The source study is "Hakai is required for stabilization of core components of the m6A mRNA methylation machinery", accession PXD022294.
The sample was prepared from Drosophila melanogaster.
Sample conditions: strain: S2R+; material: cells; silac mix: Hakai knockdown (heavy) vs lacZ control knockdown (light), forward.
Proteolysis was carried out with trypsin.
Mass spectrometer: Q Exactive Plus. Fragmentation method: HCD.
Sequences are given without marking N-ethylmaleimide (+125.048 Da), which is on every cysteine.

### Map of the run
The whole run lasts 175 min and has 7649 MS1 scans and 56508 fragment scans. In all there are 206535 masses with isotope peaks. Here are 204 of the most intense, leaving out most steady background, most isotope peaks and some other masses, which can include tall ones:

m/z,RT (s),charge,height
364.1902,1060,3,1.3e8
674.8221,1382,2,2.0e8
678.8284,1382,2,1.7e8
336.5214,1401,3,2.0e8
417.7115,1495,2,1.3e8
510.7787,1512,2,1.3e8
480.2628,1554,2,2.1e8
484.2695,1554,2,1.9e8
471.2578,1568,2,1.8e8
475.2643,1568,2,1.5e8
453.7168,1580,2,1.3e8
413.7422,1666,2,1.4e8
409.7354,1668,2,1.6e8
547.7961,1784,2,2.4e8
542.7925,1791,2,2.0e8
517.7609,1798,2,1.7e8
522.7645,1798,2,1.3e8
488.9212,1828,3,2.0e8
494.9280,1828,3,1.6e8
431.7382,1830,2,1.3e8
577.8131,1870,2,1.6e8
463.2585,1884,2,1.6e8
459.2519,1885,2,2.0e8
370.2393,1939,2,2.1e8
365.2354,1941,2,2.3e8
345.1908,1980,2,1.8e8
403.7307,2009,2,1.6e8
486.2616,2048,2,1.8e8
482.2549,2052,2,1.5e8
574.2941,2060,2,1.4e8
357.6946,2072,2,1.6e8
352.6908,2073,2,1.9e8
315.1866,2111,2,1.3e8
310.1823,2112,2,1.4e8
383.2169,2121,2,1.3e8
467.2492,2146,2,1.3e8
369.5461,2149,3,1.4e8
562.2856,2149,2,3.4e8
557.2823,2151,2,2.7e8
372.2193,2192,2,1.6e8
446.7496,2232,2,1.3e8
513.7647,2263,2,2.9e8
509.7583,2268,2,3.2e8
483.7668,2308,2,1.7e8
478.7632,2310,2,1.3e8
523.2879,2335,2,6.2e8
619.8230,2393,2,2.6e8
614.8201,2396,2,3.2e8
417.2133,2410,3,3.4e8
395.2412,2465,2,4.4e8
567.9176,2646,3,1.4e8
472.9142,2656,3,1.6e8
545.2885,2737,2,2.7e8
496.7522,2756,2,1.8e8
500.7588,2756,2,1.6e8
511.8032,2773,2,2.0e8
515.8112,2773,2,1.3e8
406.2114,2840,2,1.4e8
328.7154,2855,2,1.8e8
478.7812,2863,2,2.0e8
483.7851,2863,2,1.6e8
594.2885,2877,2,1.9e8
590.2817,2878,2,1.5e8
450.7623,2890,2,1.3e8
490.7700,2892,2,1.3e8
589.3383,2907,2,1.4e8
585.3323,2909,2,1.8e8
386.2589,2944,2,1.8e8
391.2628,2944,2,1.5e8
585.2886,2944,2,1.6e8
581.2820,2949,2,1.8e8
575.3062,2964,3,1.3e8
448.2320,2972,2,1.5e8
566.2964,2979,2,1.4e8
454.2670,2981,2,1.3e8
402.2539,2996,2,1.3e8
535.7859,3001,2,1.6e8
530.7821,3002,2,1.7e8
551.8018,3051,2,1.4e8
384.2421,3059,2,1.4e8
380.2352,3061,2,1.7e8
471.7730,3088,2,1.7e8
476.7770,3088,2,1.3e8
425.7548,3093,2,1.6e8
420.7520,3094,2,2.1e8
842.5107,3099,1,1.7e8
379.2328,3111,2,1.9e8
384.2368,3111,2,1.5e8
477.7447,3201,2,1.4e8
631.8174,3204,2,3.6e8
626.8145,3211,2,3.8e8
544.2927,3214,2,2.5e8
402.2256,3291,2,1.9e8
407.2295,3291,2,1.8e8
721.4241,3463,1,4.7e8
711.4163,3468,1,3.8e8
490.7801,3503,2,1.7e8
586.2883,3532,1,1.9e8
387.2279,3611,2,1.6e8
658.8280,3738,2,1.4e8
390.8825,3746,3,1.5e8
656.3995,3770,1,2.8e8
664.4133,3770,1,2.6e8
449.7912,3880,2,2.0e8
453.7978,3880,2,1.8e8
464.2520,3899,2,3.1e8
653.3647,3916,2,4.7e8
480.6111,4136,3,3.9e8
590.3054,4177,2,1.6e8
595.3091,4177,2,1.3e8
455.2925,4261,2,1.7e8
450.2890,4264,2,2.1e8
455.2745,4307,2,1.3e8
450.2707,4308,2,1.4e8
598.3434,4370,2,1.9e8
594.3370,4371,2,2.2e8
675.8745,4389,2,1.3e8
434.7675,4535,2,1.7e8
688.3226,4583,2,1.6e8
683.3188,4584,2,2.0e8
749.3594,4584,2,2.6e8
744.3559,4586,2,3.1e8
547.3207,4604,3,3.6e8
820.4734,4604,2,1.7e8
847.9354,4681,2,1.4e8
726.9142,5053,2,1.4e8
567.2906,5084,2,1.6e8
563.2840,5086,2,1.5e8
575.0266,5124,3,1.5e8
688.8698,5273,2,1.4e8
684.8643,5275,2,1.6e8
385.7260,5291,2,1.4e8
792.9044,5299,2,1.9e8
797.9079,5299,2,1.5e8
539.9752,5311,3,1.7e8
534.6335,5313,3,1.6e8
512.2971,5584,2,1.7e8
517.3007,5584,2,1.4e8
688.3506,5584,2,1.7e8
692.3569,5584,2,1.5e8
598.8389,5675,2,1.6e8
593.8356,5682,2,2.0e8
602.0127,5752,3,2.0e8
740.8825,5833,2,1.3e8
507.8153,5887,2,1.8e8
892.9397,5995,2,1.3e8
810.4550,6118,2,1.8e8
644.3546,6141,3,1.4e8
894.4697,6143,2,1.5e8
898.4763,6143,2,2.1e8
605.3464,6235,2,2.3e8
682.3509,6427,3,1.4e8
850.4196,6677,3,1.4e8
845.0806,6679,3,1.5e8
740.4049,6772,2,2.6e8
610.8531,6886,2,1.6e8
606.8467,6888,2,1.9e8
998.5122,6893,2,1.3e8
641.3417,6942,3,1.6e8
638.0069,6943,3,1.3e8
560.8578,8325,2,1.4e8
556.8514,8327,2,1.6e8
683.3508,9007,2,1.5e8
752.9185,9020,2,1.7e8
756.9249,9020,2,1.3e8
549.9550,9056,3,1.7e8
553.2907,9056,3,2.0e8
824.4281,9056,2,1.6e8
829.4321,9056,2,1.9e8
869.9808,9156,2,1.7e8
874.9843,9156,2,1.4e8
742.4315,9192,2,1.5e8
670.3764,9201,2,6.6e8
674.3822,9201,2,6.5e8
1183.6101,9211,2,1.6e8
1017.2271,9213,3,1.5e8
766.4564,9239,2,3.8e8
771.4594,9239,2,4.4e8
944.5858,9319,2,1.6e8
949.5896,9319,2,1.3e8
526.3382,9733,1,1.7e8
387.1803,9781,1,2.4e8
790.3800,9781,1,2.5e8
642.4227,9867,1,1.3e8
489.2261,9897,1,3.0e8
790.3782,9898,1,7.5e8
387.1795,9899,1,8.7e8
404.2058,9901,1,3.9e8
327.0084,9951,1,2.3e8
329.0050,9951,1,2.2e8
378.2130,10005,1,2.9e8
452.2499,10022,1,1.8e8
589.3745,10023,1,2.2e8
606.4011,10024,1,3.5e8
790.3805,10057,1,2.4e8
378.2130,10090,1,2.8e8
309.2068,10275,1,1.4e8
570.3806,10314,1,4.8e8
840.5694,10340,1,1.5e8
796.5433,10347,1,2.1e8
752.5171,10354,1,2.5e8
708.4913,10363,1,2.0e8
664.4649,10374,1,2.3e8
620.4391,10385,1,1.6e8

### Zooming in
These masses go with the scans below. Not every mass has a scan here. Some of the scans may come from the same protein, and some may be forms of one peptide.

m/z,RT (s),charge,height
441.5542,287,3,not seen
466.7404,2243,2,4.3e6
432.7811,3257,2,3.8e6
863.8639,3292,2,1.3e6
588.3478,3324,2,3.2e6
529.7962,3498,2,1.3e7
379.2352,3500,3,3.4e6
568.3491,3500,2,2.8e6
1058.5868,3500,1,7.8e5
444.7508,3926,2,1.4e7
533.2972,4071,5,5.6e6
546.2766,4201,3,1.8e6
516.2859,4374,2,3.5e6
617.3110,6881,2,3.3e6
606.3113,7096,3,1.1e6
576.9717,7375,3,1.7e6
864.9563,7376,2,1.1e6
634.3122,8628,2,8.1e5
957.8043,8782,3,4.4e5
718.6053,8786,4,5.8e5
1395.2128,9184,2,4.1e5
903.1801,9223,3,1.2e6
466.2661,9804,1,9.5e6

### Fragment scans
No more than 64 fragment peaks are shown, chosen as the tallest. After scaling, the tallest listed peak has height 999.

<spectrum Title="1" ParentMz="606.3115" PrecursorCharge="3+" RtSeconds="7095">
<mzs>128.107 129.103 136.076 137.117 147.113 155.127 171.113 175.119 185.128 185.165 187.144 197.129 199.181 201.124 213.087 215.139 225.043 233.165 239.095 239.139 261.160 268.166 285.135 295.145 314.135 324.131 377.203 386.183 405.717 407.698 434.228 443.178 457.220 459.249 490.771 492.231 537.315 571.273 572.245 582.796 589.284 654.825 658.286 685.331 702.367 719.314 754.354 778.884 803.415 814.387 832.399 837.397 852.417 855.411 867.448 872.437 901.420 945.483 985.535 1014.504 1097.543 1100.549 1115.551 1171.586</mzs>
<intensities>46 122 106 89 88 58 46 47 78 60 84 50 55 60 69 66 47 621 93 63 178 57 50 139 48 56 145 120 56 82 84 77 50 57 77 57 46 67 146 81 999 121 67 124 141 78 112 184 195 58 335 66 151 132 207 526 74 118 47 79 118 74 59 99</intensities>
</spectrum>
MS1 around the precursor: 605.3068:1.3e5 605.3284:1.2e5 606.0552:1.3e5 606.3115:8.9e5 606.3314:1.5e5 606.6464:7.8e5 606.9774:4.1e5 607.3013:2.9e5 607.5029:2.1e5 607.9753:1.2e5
Best candidate: unassigned

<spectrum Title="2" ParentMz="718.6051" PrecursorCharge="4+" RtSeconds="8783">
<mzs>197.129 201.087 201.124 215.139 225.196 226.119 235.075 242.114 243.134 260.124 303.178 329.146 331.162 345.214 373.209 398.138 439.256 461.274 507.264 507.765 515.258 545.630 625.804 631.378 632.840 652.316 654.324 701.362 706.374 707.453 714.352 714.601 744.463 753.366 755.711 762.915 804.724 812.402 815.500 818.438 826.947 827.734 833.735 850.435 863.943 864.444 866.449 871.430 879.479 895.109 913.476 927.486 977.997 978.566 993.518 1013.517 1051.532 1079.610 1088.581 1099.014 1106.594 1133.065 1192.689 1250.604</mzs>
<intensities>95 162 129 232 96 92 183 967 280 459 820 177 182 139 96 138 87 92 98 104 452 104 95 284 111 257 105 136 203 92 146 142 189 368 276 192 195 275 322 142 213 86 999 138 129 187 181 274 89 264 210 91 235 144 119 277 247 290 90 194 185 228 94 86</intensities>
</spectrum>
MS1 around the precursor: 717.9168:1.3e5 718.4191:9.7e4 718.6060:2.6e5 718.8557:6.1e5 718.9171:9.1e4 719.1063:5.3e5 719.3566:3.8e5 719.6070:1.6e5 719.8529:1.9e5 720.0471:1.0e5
Best candidate: STAISM[Oxidation]YFEVEEKDLVFITHPDQR
Chance of being right: 99%
Could also be: nothing close
Protein: Eukaryotic translation elongation factor 2 (eEF2, P13060)
Annotated peaks: {"303.178": "y2+", "515.258": "y4+", "652.316": "y5+", "753.366": "y6+", "866.449": "y7+", "1013.517": "y8+", "507.264": "y8++", "863.943": "y14++", "913.476": "y15++", "977.997": "y16++", "1051.532": "y17++", "701.362": "y17+++", "1133.065": "y18++", "755.711": "y18+++", "804.724": "y19+++", "833.735": "y20+++", "871.430": "y21+++", "895.109": "y22+++", "260.124": "b3+", "373.209": "b4+", "242.114": "b3-H2O+", "345.214": "a4+", "714.352": "parent-NH3++++", "197.129": "IT-H2O internal", "201.124": "IS internal", "215.139": "IT internal", "235.075": "SM[Oxidation] internal", "398.138": "SM[Oxidation]Y internal", "461.274": "VFIT internal", "507.765": "y8++ M+1", "714.601": "parent-NH3++++ M+1", "864.444": "y14++ M+1"}

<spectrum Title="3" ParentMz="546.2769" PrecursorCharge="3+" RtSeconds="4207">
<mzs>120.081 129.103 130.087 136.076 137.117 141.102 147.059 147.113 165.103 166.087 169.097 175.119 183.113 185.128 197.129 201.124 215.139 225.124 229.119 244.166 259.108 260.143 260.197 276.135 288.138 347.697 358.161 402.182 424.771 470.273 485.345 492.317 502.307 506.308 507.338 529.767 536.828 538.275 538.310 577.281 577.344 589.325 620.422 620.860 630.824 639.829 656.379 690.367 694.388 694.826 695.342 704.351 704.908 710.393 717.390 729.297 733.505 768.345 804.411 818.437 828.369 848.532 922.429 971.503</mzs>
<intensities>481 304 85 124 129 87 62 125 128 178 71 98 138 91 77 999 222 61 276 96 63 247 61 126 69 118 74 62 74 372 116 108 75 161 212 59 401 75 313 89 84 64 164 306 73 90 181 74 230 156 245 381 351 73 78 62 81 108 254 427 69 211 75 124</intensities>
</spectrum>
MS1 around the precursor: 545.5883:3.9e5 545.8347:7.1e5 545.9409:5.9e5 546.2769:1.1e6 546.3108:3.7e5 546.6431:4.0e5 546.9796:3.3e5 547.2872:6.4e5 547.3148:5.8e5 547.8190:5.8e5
Best candidate: DLEEDHACIPLKK as its M+1 isotope
Chance of being right: 55%
Could also be: other (45%)
Protein: Eukaryotic translation elongation factor 2 (eEF2, P13060), if the peptide is right
Annotated peaks: {"147.113": "y1+", "485.345": "y4+", "639.829": "y10++", "704.351": "y11++", "229.119": "b2+", "358.161": "b3+", "129.103": "y1-H2O+", "130.087": "y1-NH3+", "630.824": "y10-H2O++", "695.342": "y11-H2O++", "201.124": "a2+"}

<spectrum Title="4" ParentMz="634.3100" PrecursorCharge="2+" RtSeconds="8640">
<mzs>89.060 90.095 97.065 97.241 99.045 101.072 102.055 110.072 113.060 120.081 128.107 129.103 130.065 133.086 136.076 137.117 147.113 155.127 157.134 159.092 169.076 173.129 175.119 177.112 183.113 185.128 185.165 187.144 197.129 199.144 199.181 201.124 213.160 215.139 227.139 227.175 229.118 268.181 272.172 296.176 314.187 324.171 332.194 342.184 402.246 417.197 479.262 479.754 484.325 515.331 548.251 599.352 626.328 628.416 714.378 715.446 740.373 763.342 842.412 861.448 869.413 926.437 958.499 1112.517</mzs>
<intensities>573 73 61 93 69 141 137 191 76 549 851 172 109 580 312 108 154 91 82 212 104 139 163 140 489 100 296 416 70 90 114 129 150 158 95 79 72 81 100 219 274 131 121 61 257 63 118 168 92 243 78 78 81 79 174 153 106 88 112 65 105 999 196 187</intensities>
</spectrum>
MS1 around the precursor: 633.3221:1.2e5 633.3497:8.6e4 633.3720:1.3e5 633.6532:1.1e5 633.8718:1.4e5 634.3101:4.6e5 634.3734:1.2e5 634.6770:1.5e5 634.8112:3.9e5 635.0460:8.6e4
Best candidate: [Acetyl]-LWGENFFNAK
Chance of being right: 85%
Could also be: other (15%)
Protein: Eukaryotic translation elongation factor 2 (eEF2, P13060)
Annotated peaks: {"147.113": "y1+", "332.194": "y3+", "479.262": "y4+", "626.328": "y5+", "740.373": "y6+", "869.413": "y7+", "926.437": "y8+", "1112.517": "y9+", "342.184": "b2+", "129.103": "y1-H2O+", "201.124": "y2-NH3+", "548.251": "y9-NH3++", "324.171": "b2-H2O+", "128.107": "a1+", "314.187": "a2+", "102.055": "immonium E", "120.081": "immonium F", "159.092": "immonium W"}

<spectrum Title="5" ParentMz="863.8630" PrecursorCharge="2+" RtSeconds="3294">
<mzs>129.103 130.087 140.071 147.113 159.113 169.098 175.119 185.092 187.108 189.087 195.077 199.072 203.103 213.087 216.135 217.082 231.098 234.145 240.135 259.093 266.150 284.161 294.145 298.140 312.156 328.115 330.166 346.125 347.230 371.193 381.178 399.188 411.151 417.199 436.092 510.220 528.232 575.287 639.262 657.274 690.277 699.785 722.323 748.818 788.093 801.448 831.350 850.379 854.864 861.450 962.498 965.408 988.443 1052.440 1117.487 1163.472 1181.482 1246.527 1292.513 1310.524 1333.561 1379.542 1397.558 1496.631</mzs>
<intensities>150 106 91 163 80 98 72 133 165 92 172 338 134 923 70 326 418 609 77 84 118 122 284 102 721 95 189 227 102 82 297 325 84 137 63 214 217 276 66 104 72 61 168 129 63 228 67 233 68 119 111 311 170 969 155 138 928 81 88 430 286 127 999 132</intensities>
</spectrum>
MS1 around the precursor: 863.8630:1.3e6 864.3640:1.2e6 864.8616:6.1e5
Best candidate: ETVSEESDQM[Oxidation]CLSK
Chance of being right: 99%
Could also be: nothing close
Protein: Eukaryotic translation elongation factor 2 (eEF2, P13060)
Annotated peaks: {"147.113": "y1+", "234.145": "y2+", "347.230": "y3+", "575.287": "y4+", "722.323": "y5+", "850.379": "y6+", "965.408": "y7+", "1052.440": "y8+", "1181.482": "y9+", "1310.524": "y10+", "1397.558": "y11+", "1496.631": "y12+", "748.818": "y12++", "231.098": "b2+", "330.166": "b3+", "417.199": "b4+", "129.103": "y1-H2O+", "130.087": "y1-NH3+", "216.135": "y2-H2O+", "988.443": "y8-CH4SO+", "1117.487": "y9-CH4SO+", "1163.472": "y9-H2O+", "1246.527": "y10-CH4SO+", "1292.513": "y10-H2O+", "1333.561": "y11-CH4SO+", "1379.542": "y11-H2O+", "690.277": "y11-H2O++", "213.087": "b2-H2O+", "312.156": "b3-H2O+", "399.188": "b4-H2O+", "528.232": "b5-H2O+", "657.274": "b6-H2O+", "203.103": "a2+", "854.864": "parent-H2O++", "159.113": "VS-CO internal", "169.098": "VS-H2O internal", "187.108": "VS internal", "189.087": "SE-CO internal", "199.072": "SE-H2O internal", "217.082": "SE internal", "259.093": "EE internal", "328.115": "SEE-H2O internal", "346.125": "SEE internal"}

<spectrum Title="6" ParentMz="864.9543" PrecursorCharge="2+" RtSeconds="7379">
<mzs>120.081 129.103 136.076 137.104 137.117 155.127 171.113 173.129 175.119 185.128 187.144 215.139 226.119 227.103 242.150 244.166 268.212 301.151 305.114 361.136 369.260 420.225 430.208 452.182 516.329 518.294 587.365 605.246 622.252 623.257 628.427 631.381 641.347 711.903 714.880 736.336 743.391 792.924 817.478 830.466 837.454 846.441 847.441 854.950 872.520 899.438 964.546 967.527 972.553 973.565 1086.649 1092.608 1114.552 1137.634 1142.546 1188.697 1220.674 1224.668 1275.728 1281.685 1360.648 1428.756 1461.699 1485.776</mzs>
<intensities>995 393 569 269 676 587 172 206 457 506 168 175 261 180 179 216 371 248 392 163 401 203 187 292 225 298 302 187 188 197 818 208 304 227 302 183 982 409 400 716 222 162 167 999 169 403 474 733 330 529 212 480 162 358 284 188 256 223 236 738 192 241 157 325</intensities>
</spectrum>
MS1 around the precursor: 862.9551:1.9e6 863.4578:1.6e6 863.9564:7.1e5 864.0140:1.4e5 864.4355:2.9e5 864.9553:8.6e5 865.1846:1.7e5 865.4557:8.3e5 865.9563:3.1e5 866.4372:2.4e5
Best candidate: GSVGFGSGLHGWAFTLK[Label:13C(6)15N(2)]
Chance of being right: 99%
Could also be: nothing close
Protein: Eukaryotic translation elongation factor 2 (eEF2, P13060)
Annotated peaks: {"155.127": "y1+", "268.212": "y2+", "369.260": "y3+", "516.329": "y4+", "587.365": "y5+", "830.466": "y7+", "967.527": "y8+", "1137.634": "y10+", "1224.668": "y11+", "1281.685": "y12+", "641.347": "y12++", "1428.756": "y13+", "714.880": "y13++", "1485.776": "y14+", "743.391": "y14++", "792.924": "y15++", "301.151": "b4+", "899.438": "b10+", "1142.546": "b12+", "1360.648": "b14+", "1461.699": "b15+", "137.117": "y1-H2O+", "226.119": "b3-H2O+", "430.208": "b5-H2O+", "1114.552": "a12+", "171.113": "GL internal", "187.144": "TL-CO internal", "215.139": "TL internal", "120.081": "immonium F"}

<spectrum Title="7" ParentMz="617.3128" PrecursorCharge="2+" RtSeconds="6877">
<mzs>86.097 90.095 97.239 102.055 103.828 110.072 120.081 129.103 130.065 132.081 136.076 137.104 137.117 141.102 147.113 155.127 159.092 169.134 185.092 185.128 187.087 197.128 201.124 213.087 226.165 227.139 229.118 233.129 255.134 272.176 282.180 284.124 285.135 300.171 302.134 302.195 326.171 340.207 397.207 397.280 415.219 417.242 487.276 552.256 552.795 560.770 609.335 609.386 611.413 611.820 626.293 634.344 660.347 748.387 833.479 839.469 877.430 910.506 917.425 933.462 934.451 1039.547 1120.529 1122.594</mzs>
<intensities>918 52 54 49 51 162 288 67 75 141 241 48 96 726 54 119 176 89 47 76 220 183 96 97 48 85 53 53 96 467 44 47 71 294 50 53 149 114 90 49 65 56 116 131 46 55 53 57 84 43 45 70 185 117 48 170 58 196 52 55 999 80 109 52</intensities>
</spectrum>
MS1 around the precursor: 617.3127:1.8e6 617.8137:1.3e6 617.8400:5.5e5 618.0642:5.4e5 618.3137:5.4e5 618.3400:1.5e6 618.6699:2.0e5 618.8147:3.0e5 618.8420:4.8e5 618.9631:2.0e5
Best candidate: LWGENFFNAK[Label:13C(6)15N(2)]
Chance of being right: 99%
Could also be: nothing close
Protein: Eukaryotic translation elongation factor 2 (eEF2, P13060)
Annotated peaks: {"155.127": "y1+", "226.165": "y2+", "340.207": "y3+", "487.276": "y4+", "634.344": "y5+", "748.387": "y6+", "877.430": "y7+", "934.451": "y8+", "1120.529": "y9+", "560.770": "y9++", "300.171": "b2+", "137.117": "y1-H2O+", "917.425": "y8-NH3+", "552.256": "y9-NH3++", "272.176": "a2+", "86.097": "immonium L/I", "102.055": "immonium E", "120.081": "immonium F", "159.092": "immonium W"}

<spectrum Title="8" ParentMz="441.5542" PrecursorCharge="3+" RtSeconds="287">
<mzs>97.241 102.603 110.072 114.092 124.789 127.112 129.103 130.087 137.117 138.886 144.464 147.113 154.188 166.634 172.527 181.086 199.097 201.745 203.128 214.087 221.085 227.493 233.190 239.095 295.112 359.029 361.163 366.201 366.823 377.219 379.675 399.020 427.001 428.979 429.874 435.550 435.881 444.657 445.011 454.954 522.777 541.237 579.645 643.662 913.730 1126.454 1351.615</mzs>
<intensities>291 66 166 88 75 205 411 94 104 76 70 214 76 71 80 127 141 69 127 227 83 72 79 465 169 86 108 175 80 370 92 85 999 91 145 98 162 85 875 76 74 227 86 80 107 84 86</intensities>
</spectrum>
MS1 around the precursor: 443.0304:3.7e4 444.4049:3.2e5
Best candidate: unidentified

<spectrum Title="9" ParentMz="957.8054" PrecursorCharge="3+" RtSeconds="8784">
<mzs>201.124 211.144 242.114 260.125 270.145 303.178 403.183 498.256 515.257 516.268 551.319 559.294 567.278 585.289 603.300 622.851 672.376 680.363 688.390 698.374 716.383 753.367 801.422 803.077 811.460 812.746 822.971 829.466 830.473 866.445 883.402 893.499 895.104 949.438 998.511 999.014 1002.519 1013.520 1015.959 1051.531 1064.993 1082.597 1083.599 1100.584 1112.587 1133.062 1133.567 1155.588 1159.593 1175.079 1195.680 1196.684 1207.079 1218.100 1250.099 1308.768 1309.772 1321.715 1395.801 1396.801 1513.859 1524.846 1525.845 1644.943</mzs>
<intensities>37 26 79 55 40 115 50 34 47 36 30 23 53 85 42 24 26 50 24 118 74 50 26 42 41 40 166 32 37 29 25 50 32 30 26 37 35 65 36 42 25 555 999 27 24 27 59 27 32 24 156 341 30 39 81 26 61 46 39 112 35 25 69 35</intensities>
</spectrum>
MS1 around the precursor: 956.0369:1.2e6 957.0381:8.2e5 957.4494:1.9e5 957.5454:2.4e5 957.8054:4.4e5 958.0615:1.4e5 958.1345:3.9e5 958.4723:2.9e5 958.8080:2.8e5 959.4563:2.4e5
Same neutral mass as scan 2, in a different charge state and at about the same time. Shared peaks include scan 2's y2+, y4+, y6+, y7+, y8+, y17++, y18++ and y22+++.
Best candidate: STAISM[Oxidation]YFEVEEKDLVFITHPDQR
Chance of being right: 90%
Could also be: nothing close
Protein: Eukaryotic translation elongation factor 2 (eEF2, P13060)
Annotated peaks: {"303.178": "y2+", "515.257": "y4+", "753.367": "y6+", "866.445": "y7+", "1013.520": "y8+", "1112.587": "y9+", "1051.531": "y17++", "1133.062": "y18++", "1250.099": "y20++", "895.104": "y22+++", "260.125": "b3+", "498.256": "y8-H2O++", "1218.100": "y20-CH4SO++", "242.114": "b3-H2O+", "1133.567": "y18++ M+1"}

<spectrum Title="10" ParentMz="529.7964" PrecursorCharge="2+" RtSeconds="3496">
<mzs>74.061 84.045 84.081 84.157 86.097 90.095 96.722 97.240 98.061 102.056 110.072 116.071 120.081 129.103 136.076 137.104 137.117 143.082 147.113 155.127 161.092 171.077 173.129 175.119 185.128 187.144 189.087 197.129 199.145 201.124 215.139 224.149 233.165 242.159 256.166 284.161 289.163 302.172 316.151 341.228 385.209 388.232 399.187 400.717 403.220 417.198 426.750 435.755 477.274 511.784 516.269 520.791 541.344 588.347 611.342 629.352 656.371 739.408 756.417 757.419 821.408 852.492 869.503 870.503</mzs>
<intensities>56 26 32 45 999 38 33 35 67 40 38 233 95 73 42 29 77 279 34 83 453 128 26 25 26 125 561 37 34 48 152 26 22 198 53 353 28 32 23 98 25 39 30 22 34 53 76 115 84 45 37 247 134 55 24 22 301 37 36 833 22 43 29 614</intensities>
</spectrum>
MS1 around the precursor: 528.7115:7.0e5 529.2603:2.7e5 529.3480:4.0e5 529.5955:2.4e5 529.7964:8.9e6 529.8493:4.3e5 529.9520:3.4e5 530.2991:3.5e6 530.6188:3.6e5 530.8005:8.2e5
Best candidate: STLTDSLVSK[Label:13C(6)15N(2)]
Chance of being right: 99%
Could also be: nothing close
Protein: Eukaryotic translation elongation factor 2 (eEF2, P13060)
Annotated peaks: {"155.127": "y1+", "242.159": "y2+", "341.228": "y3+", "541.344": "y5+", "656.371": "y6+", "757.419": "y7+", "870.503": "y8+", "435.755": "y8++", "189.087": "b2+", "302.172": "b3+", "403.220": "b4+", "137.117": "y1-H2O+", "224.149": "y2-H2O+", "739.408": "y7-H2O+", "852.492": "y8-H2O+", "426.750": "y8-H2O++", "477.274": "y9-H2O++", "171.077": "b2-H2O+", "284.161": "b3-H2O+", "385.209": "b4-H2O+", "161.092": "a2+", "520.791": "parent-H2O++", "173.129": "SL-CO internal", "187.144": "TL-CO internal", "197.129": "TL-H2O internal", "201.124": "SL internal", "215.139": "TL internal", "316.151": "DSL internal", "417.198": "LTDS internal", "74.061": "immonium T", "86.097": "immonium L/I"}

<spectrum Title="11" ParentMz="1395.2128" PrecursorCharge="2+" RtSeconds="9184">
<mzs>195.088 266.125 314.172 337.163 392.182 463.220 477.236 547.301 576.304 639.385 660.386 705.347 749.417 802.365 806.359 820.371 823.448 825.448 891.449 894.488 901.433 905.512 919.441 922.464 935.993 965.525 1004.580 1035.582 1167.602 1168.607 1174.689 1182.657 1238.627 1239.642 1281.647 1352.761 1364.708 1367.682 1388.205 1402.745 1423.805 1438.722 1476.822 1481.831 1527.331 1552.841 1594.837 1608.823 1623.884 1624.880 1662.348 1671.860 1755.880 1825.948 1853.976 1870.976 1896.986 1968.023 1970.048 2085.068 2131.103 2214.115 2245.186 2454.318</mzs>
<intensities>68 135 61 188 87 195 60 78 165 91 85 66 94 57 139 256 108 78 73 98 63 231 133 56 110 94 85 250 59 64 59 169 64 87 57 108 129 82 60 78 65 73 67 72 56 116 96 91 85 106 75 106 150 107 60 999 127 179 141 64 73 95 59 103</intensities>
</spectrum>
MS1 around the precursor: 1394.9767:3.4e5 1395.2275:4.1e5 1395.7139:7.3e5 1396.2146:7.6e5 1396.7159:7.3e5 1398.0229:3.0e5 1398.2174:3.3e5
Best candidate: YVEAIEDVPSGNICGLVGVDQFLVK
Chance of being right: 90%
Could also be: nothing close
Protein: Eukaryotic translation elongation factor 2 (eEF2, P13060)
Annotated peaks: {"749.417": "y6+", "905.512": "y8+", "1004.580": "y9+", "1174.689": "y11+", "1402.745": "y12+", "1870.976": "y17+", "935.993": "y17++", "1970.048": "y18+", "2085.068": "y19+", "2214.115": "y20+", "392.182": "b3+", "463.220": "b4+", "576.304": "b5+", "705.347": "b6+", "820.371": "b7+", "919.441": "b8+", "802.365": "b7-H2O+", "901.433": "b8-H2O+", "891.449": "a8+", "314.172": "EAI internal"}

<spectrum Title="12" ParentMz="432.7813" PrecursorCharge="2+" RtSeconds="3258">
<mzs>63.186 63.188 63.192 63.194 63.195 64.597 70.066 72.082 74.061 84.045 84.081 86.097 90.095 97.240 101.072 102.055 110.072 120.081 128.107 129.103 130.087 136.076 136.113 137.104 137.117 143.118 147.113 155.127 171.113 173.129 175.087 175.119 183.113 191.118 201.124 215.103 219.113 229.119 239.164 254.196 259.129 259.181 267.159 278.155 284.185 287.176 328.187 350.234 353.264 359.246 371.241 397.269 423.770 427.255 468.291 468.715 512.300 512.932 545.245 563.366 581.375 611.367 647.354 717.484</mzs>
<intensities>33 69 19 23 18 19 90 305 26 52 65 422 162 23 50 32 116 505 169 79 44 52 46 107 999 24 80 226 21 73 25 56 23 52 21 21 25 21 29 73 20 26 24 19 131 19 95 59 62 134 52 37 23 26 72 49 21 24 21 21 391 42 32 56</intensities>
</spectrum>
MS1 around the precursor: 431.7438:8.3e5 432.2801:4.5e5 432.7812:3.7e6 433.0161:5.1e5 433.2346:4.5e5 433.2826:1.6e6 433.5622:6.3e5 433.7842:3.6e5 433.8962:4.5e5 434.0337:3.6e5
Best candidate: FK[Label:13C(6)15N(2)]IDVVK[Label:13C(6)15N(2)]
Chance of being right: 99%
Could also be: nothing close
Protein: Eukaryotic translation elongation factor 2 (eEF2, P13060)
Annotated peaks: {"155.127": "y1+", "254.196": "y2+", "353.264": "y3+", "468.291": "y4+", "581.375": "y5+", "717.484": "y6+", "359.246": "y6++", "284.185": "b2+", "397.269": "b3+", "512.300": "b4+", "611.367": "b5+", "137.117": "y1-H2O+", "563.366": "y5-H2O+", "267.159": "b2-NH3+", "423.770": "parent-H2O++", "201.124": "ID-CO internal", "215.103": "DV internal", "229.119": "ID internal", "328.187": "IDV internal", "427.255": "IDVV internal", "72.082": "immonium V", "86.097": "immonium L/I", "120.081": "immonium F"}

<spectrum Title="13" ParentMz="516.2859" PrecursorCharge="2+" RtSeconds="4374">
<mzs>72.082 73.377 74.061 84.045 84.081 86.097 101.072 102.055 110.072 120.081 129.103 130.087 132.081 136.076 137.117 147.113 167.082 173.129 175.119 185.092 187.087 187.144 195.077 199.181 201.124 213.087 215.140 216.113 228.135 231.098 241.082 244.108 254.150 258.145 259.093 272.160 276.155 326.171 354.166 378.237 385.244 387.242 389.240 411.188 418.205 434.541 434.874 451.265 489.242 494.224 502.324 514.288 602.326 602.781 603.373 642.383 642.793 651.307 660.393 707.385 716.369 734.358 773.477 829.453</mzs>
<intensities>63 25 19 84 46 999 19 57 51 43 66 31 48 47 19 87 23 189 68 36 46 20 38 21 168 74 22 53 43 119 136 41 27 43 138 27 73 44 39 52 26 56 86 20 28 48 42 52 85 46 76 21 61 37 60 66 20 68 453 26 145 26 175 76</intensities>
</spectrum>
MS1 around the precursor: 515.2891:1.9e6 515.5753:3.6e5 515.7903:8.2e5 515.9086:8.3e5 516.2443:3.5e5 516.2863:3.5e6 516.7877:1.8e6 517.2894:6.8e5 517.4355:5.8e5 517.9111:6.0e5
Best candidate: EEIGTLLEK
Chance of being right: 99%
Could also be: nothing close
Protein: Eukaryotic translation elongation factor 2 (eEF2, P13060)
Annotated peaks: {"147.113": "y1+", "276.155": "y2+", "389.240": "y3+", "502.324": "y4+", "603.373": "y5+", "660.393": "y6+", "773.477": "y7+", "387.242": "y7++", "259.093": "b2+", "129.103": "y1-H2O+", "130.087": "y1-NH3+", "258.145": "y2-H2O+", "642.383": "y6-H2O+", "378.237": "y7-H2O++", "241.082": "b2-H2O+", "354.166": "b3-H2O+", "411.188": "b4-H2O+", "102.055": "a1+", "231.098": "a2+", "187.144": "TL-CO internal", "215.140": "TL internal", "254.150": "IGT-H2O internal", "272.160": "IGT internal", "385.244": "IGTL internal", "74.061": "immonium T", "84.045": "immonium E-H2O", "84.081": "immonium K-NH3", "86.097": "immonium L/I"}

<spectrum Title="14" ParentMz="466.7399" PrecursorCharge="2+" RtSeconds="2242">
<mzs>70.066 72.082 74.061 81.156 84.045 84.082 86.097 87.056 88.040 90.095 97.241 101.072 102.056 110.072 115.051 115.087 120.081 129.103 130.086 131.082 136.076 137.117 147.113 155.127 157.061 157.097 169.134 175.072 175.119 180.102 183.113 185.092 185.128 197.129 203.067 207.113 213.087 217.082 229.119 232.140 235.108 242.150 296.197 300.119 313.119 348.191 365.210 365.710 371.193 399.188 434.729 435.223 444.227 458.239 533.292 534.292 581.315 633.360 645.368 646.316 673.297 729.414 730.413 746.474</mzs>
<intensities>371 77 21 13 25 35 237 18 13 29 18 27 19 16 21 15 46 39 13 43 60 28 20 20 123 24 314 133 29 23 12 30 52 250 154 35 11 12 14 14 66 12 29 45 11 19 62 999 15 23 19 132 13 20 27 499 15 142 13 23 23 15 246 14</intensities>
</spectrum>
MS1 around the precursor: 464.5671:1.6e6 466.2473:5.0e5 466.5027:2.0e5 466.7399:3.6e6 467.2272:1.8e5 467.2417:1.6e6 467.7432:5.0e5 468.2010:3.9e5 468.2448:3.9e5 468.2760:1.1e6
Best candidate: SDPVVSYR[Label:13C(6)15N(4)]
Chance of being right: 99%
Could also be: nothing close
Protein: Eukaryotic translation elongation factor 2 (eEF2, P13060)
Annotated peaks: {"185.128": "y1+", "348.191": "y2+", "435.223": "y3+", "534.292": "y4+", "633.360": "y5+", "730.413": "y6+", "365.710": "y6++", "203.067": "b2+", "300.119": "b3+", "399.188": "b4+", "175.072": "a2+", "371.193": "a4+", "169.134": "PV-CO internal", "185.092": "DP-CO internal", "197.129": "PV internal", "213.087": "DP internal", "296.197": "PVV internal", "70.066": "immonium P", "72.082": "immonium V", "88.040": "immonium D", "136.076": "immonium Y"}

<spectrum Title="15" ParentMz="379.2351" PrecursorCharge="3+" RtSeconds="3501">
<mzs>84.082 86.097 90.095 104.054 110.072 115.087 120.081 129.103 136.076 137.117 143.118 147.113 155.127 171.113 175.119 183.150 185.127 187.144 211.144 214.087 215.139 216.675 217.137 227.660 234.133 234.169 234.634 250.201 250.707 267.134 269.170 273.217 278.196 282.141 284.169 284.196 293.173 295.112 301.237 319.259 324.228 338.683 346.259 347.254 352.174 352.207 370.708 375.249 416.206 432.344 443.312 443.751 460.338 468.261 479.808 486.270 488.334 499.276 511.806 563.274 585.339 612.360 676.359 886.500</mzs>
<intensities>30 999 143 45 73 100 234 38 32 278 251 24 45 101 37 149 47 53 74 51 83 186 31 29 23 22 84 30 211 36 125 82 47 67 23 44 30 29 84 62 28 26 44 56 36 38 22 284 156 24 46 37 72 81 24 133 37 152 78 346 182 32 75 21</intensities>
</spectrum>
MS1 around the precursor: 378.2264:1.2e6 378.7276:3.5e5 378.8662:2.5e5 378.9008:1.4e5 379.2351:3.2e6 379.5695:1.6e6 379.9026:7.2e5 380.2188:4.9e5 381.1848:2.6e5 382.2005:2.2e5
Best candidate: IK[Label:13C(6)15N(2)]PILFM[Oxidation]NK[Label:13C(6)15N(2)]
Chance of being right: 99%
Could also be: nothing close
Protein: Eukaryotic translation elongation factor 2 (eEF2, P13060)
Annotated peaks: {"155.127": "y1+", "269.170": "y2+", "416.206": "y3+", "563.274": "y4+", "282.141": "y4++", "676.359": "y5+", "338.683": "y5++", "886.500": "y7+", "443.751": "y7++", "511.806": "y8++", "250.201": "b2+", "347.254": "b3+", "460.338": "b4+", "137.117": "y1-H2O+", "352.207": "y3-CH4SO+", "499.276": "y4-CH4SO+", "612.360": "y5-CH4SO+", "479.808": "y8-CH4SO++", "443.312": "b4-NH3+", "319.259": "a3+", "432.344": "a4+", "183.150": "PI-CO internal", "211.144": "PI internal", "234.169": "K[Label:13C(6)15N(2)]P internal", "295.112": "FM[Oxidation] internal", "324.228": "PIL internal", "86.097": "immonium L/I", "104.054": "immonium M", "120.081": "immonium F"}

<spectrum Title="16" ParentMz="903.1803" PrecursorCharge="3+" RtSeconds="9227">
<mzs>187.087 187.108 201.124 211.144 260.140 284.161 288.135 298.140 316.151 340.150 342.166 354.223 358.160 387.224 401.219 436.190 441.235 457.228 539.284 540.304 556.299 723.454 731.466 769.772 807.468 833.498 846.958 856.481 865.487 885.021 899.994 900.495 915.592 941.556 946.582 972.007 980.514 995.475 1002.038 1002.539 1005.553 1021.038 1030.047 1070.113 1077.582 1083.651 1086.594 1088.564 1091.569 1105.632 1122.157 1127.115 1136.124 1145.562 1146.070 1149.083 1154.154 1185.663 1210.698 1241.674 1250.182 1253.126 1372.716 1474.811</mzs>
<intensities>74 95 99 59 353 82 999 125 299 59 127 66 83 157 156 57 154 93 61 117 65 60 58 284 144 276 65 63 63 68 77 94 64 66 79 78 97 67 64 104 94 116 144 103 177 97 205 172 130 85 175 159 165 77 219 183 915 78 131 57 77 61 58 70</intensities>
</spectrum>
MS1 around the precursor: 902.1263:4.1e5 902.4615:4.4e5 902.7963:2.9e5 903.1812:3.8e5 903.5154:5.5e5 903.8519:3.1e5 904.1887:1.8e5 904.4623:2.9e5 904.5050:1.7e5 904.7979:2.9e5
Best candidate: TWLPAGEALLQM[Oxidation]IAIHLPSPVVAQK[Label:13C(6)15N(2)]
Chance of being right: 90%
Could also be: nothing close
Protein: Eukaryotic translation elongation factor 2 (eEF2, P13060)
Annotated peaks: {"354.223": "y3+", "833.498": "y8+", "946.582": "y9+", "1083.651": "y10+", "885.021": "y16++", "941.556": "y17++", "1070.113": "y20++", "1105.632": "y21++", "1154.154": "y22++", "769.772": "y22+++", "1210.698": "y23++", "807.468": "y23+++", "288.135": "b2+", "401.219": "b3+", "1030.047": "b19++", "1122.157": "y22-CH4SO++", "260.140": "a2+", "211.144": "LP internal", "284.161": "SPV internal", "539.284": "PAGEAL internal"}

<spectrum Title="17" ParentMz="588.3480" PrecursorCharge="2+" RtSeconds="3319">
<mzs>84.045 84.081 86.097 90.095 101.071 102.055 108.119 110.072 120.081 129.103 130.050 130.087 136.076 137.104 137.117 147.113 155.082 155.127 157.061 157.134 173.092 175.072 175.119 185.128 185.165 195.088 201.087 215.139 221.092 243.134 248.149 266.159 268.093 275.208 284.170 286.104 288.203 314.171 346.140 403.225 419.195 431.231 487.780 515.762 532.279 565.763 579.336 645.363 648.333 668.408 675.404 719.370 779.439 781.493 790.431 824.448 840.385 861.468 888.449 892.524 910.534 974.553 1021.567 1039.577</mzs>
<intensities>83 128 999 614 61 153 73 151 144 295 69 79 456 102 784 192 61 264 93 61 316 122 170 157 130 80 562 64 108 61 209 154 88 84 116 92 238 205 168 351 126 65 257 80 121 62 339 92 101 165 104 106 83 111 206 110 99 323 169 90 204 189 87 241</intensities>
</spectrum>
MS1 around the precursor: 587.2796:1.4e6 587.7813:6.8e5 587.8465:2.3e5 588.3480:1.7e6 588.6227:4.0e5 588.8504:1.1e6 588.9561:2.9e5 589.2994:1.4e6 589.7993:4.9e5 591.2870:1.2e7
Best candidate: K[Label:13C(6)15N(2)]EEIGTLLEK[Label:13C(6)15N(2)]
Chance of being right: 99%
Could also be: nothing close
Protein: Eukaryotic translation elongation factor 2 (eEF2, P13060)
Annotated peaks: {"155.127": "y1+", "284.170": "y2+", "668.408": "y6+", "781.493": "y7+", "910.534": "y8+", "1039.577": "y9+", "266.159": "b2+", "779.439": "b7+", "892.524": "b8+", "1021.567": "b9+", "137.117": "y1-H2O+", "248.149": "b2-H2O+", "579.336": "parent-H2O++", "84.045": "immonium E-H2O", "86.097": "immonium L/I", "102.055": "immonium E"}

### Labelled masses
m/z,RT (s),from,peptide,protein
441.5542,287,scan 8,unassigned,-
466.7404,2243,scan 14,SDPVVSYR[Label:13C(6)15N(4)],eEF2
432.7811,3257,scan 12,FK[Label:13C(6)15N(2)]IDVVK[Label:13C(6)15N(2)],eEF2
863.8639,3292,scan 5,ETVSEESDQM[Oxidation]CLSK,eEF2
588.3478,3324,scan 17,K[Label:13C(6)15N(2)]EEIGTLLEK[Label:13C(6)15N(2)],eEF2
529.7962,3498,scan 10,STLTDSLVSK[Label:13C(6)15N(2)],eEF2
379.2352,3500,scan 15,IK[Label:13C(6)15N(2)]PILFM[Oxidation]NK[Label:13C(6)15N(2)],eEF2
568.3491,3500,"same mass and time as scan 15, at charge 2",IK[Label:13C(6)15N(2)]PILFM[Oxidation]NK[Label:13C(6)15N(2)],eEF2
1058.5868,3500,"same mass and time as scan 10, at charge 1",STLTDSLVSK[Label:13C(6)15N(2)],eEF2
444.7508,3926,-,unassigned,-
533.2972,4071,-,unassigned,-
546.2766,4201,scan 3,DLEEDHACIPLKK as its M+1 isotope (uncertain),"eEF2, if the peptide is right"
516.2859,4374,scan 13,EEIGTLLEK,eEF2
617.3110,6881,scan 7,LWGENFFNAK[Label:13C(6)15N(2)],eEF2
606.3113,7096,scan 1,unassigned,-
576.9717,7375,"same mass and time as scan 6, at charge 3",GSVGFGSGLHGWAFTLK[Label:13C(6)15N(2)],eEF2
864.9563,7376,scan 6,GSVGFGSGLHGWAFTLK[Label:13C(6)15N(2)],eEF2
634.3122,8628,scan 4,[Acetyl]-LWGENFFNAK,eEF2
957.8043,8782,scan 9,STAISM[Oxidation]YFEVEEKDLVFITHPDQR,eEF2
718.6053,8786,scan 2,STAISM[Oxidation]YFEVEEKDLVFITHPDQR,eEF2
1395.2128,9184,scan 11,YVEAIEDVPSGNICGLVGVDQFLVK,eEF2
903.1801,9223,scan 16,TWLPAGEALLQM[Oxidation]IAIHLPSPVVAQK[Label:13C(6)15N(2)],eEF2
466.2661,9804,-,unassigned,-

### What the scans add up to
- Scans 2, 4, 5, 6, 7, 9, 10, 11, 12, 13, 14, 15, 16 and 17: 12 peptides of Eukaryotic translation elongation factor 2 (eEF2, P13060). These scans cover residues 33-42, 72-95, 155-163, 213-229, 239-245, 250-259, 295-304, 328-352, 443-467 and 559-580 of its 844 residues. Scan 3 may belong here too.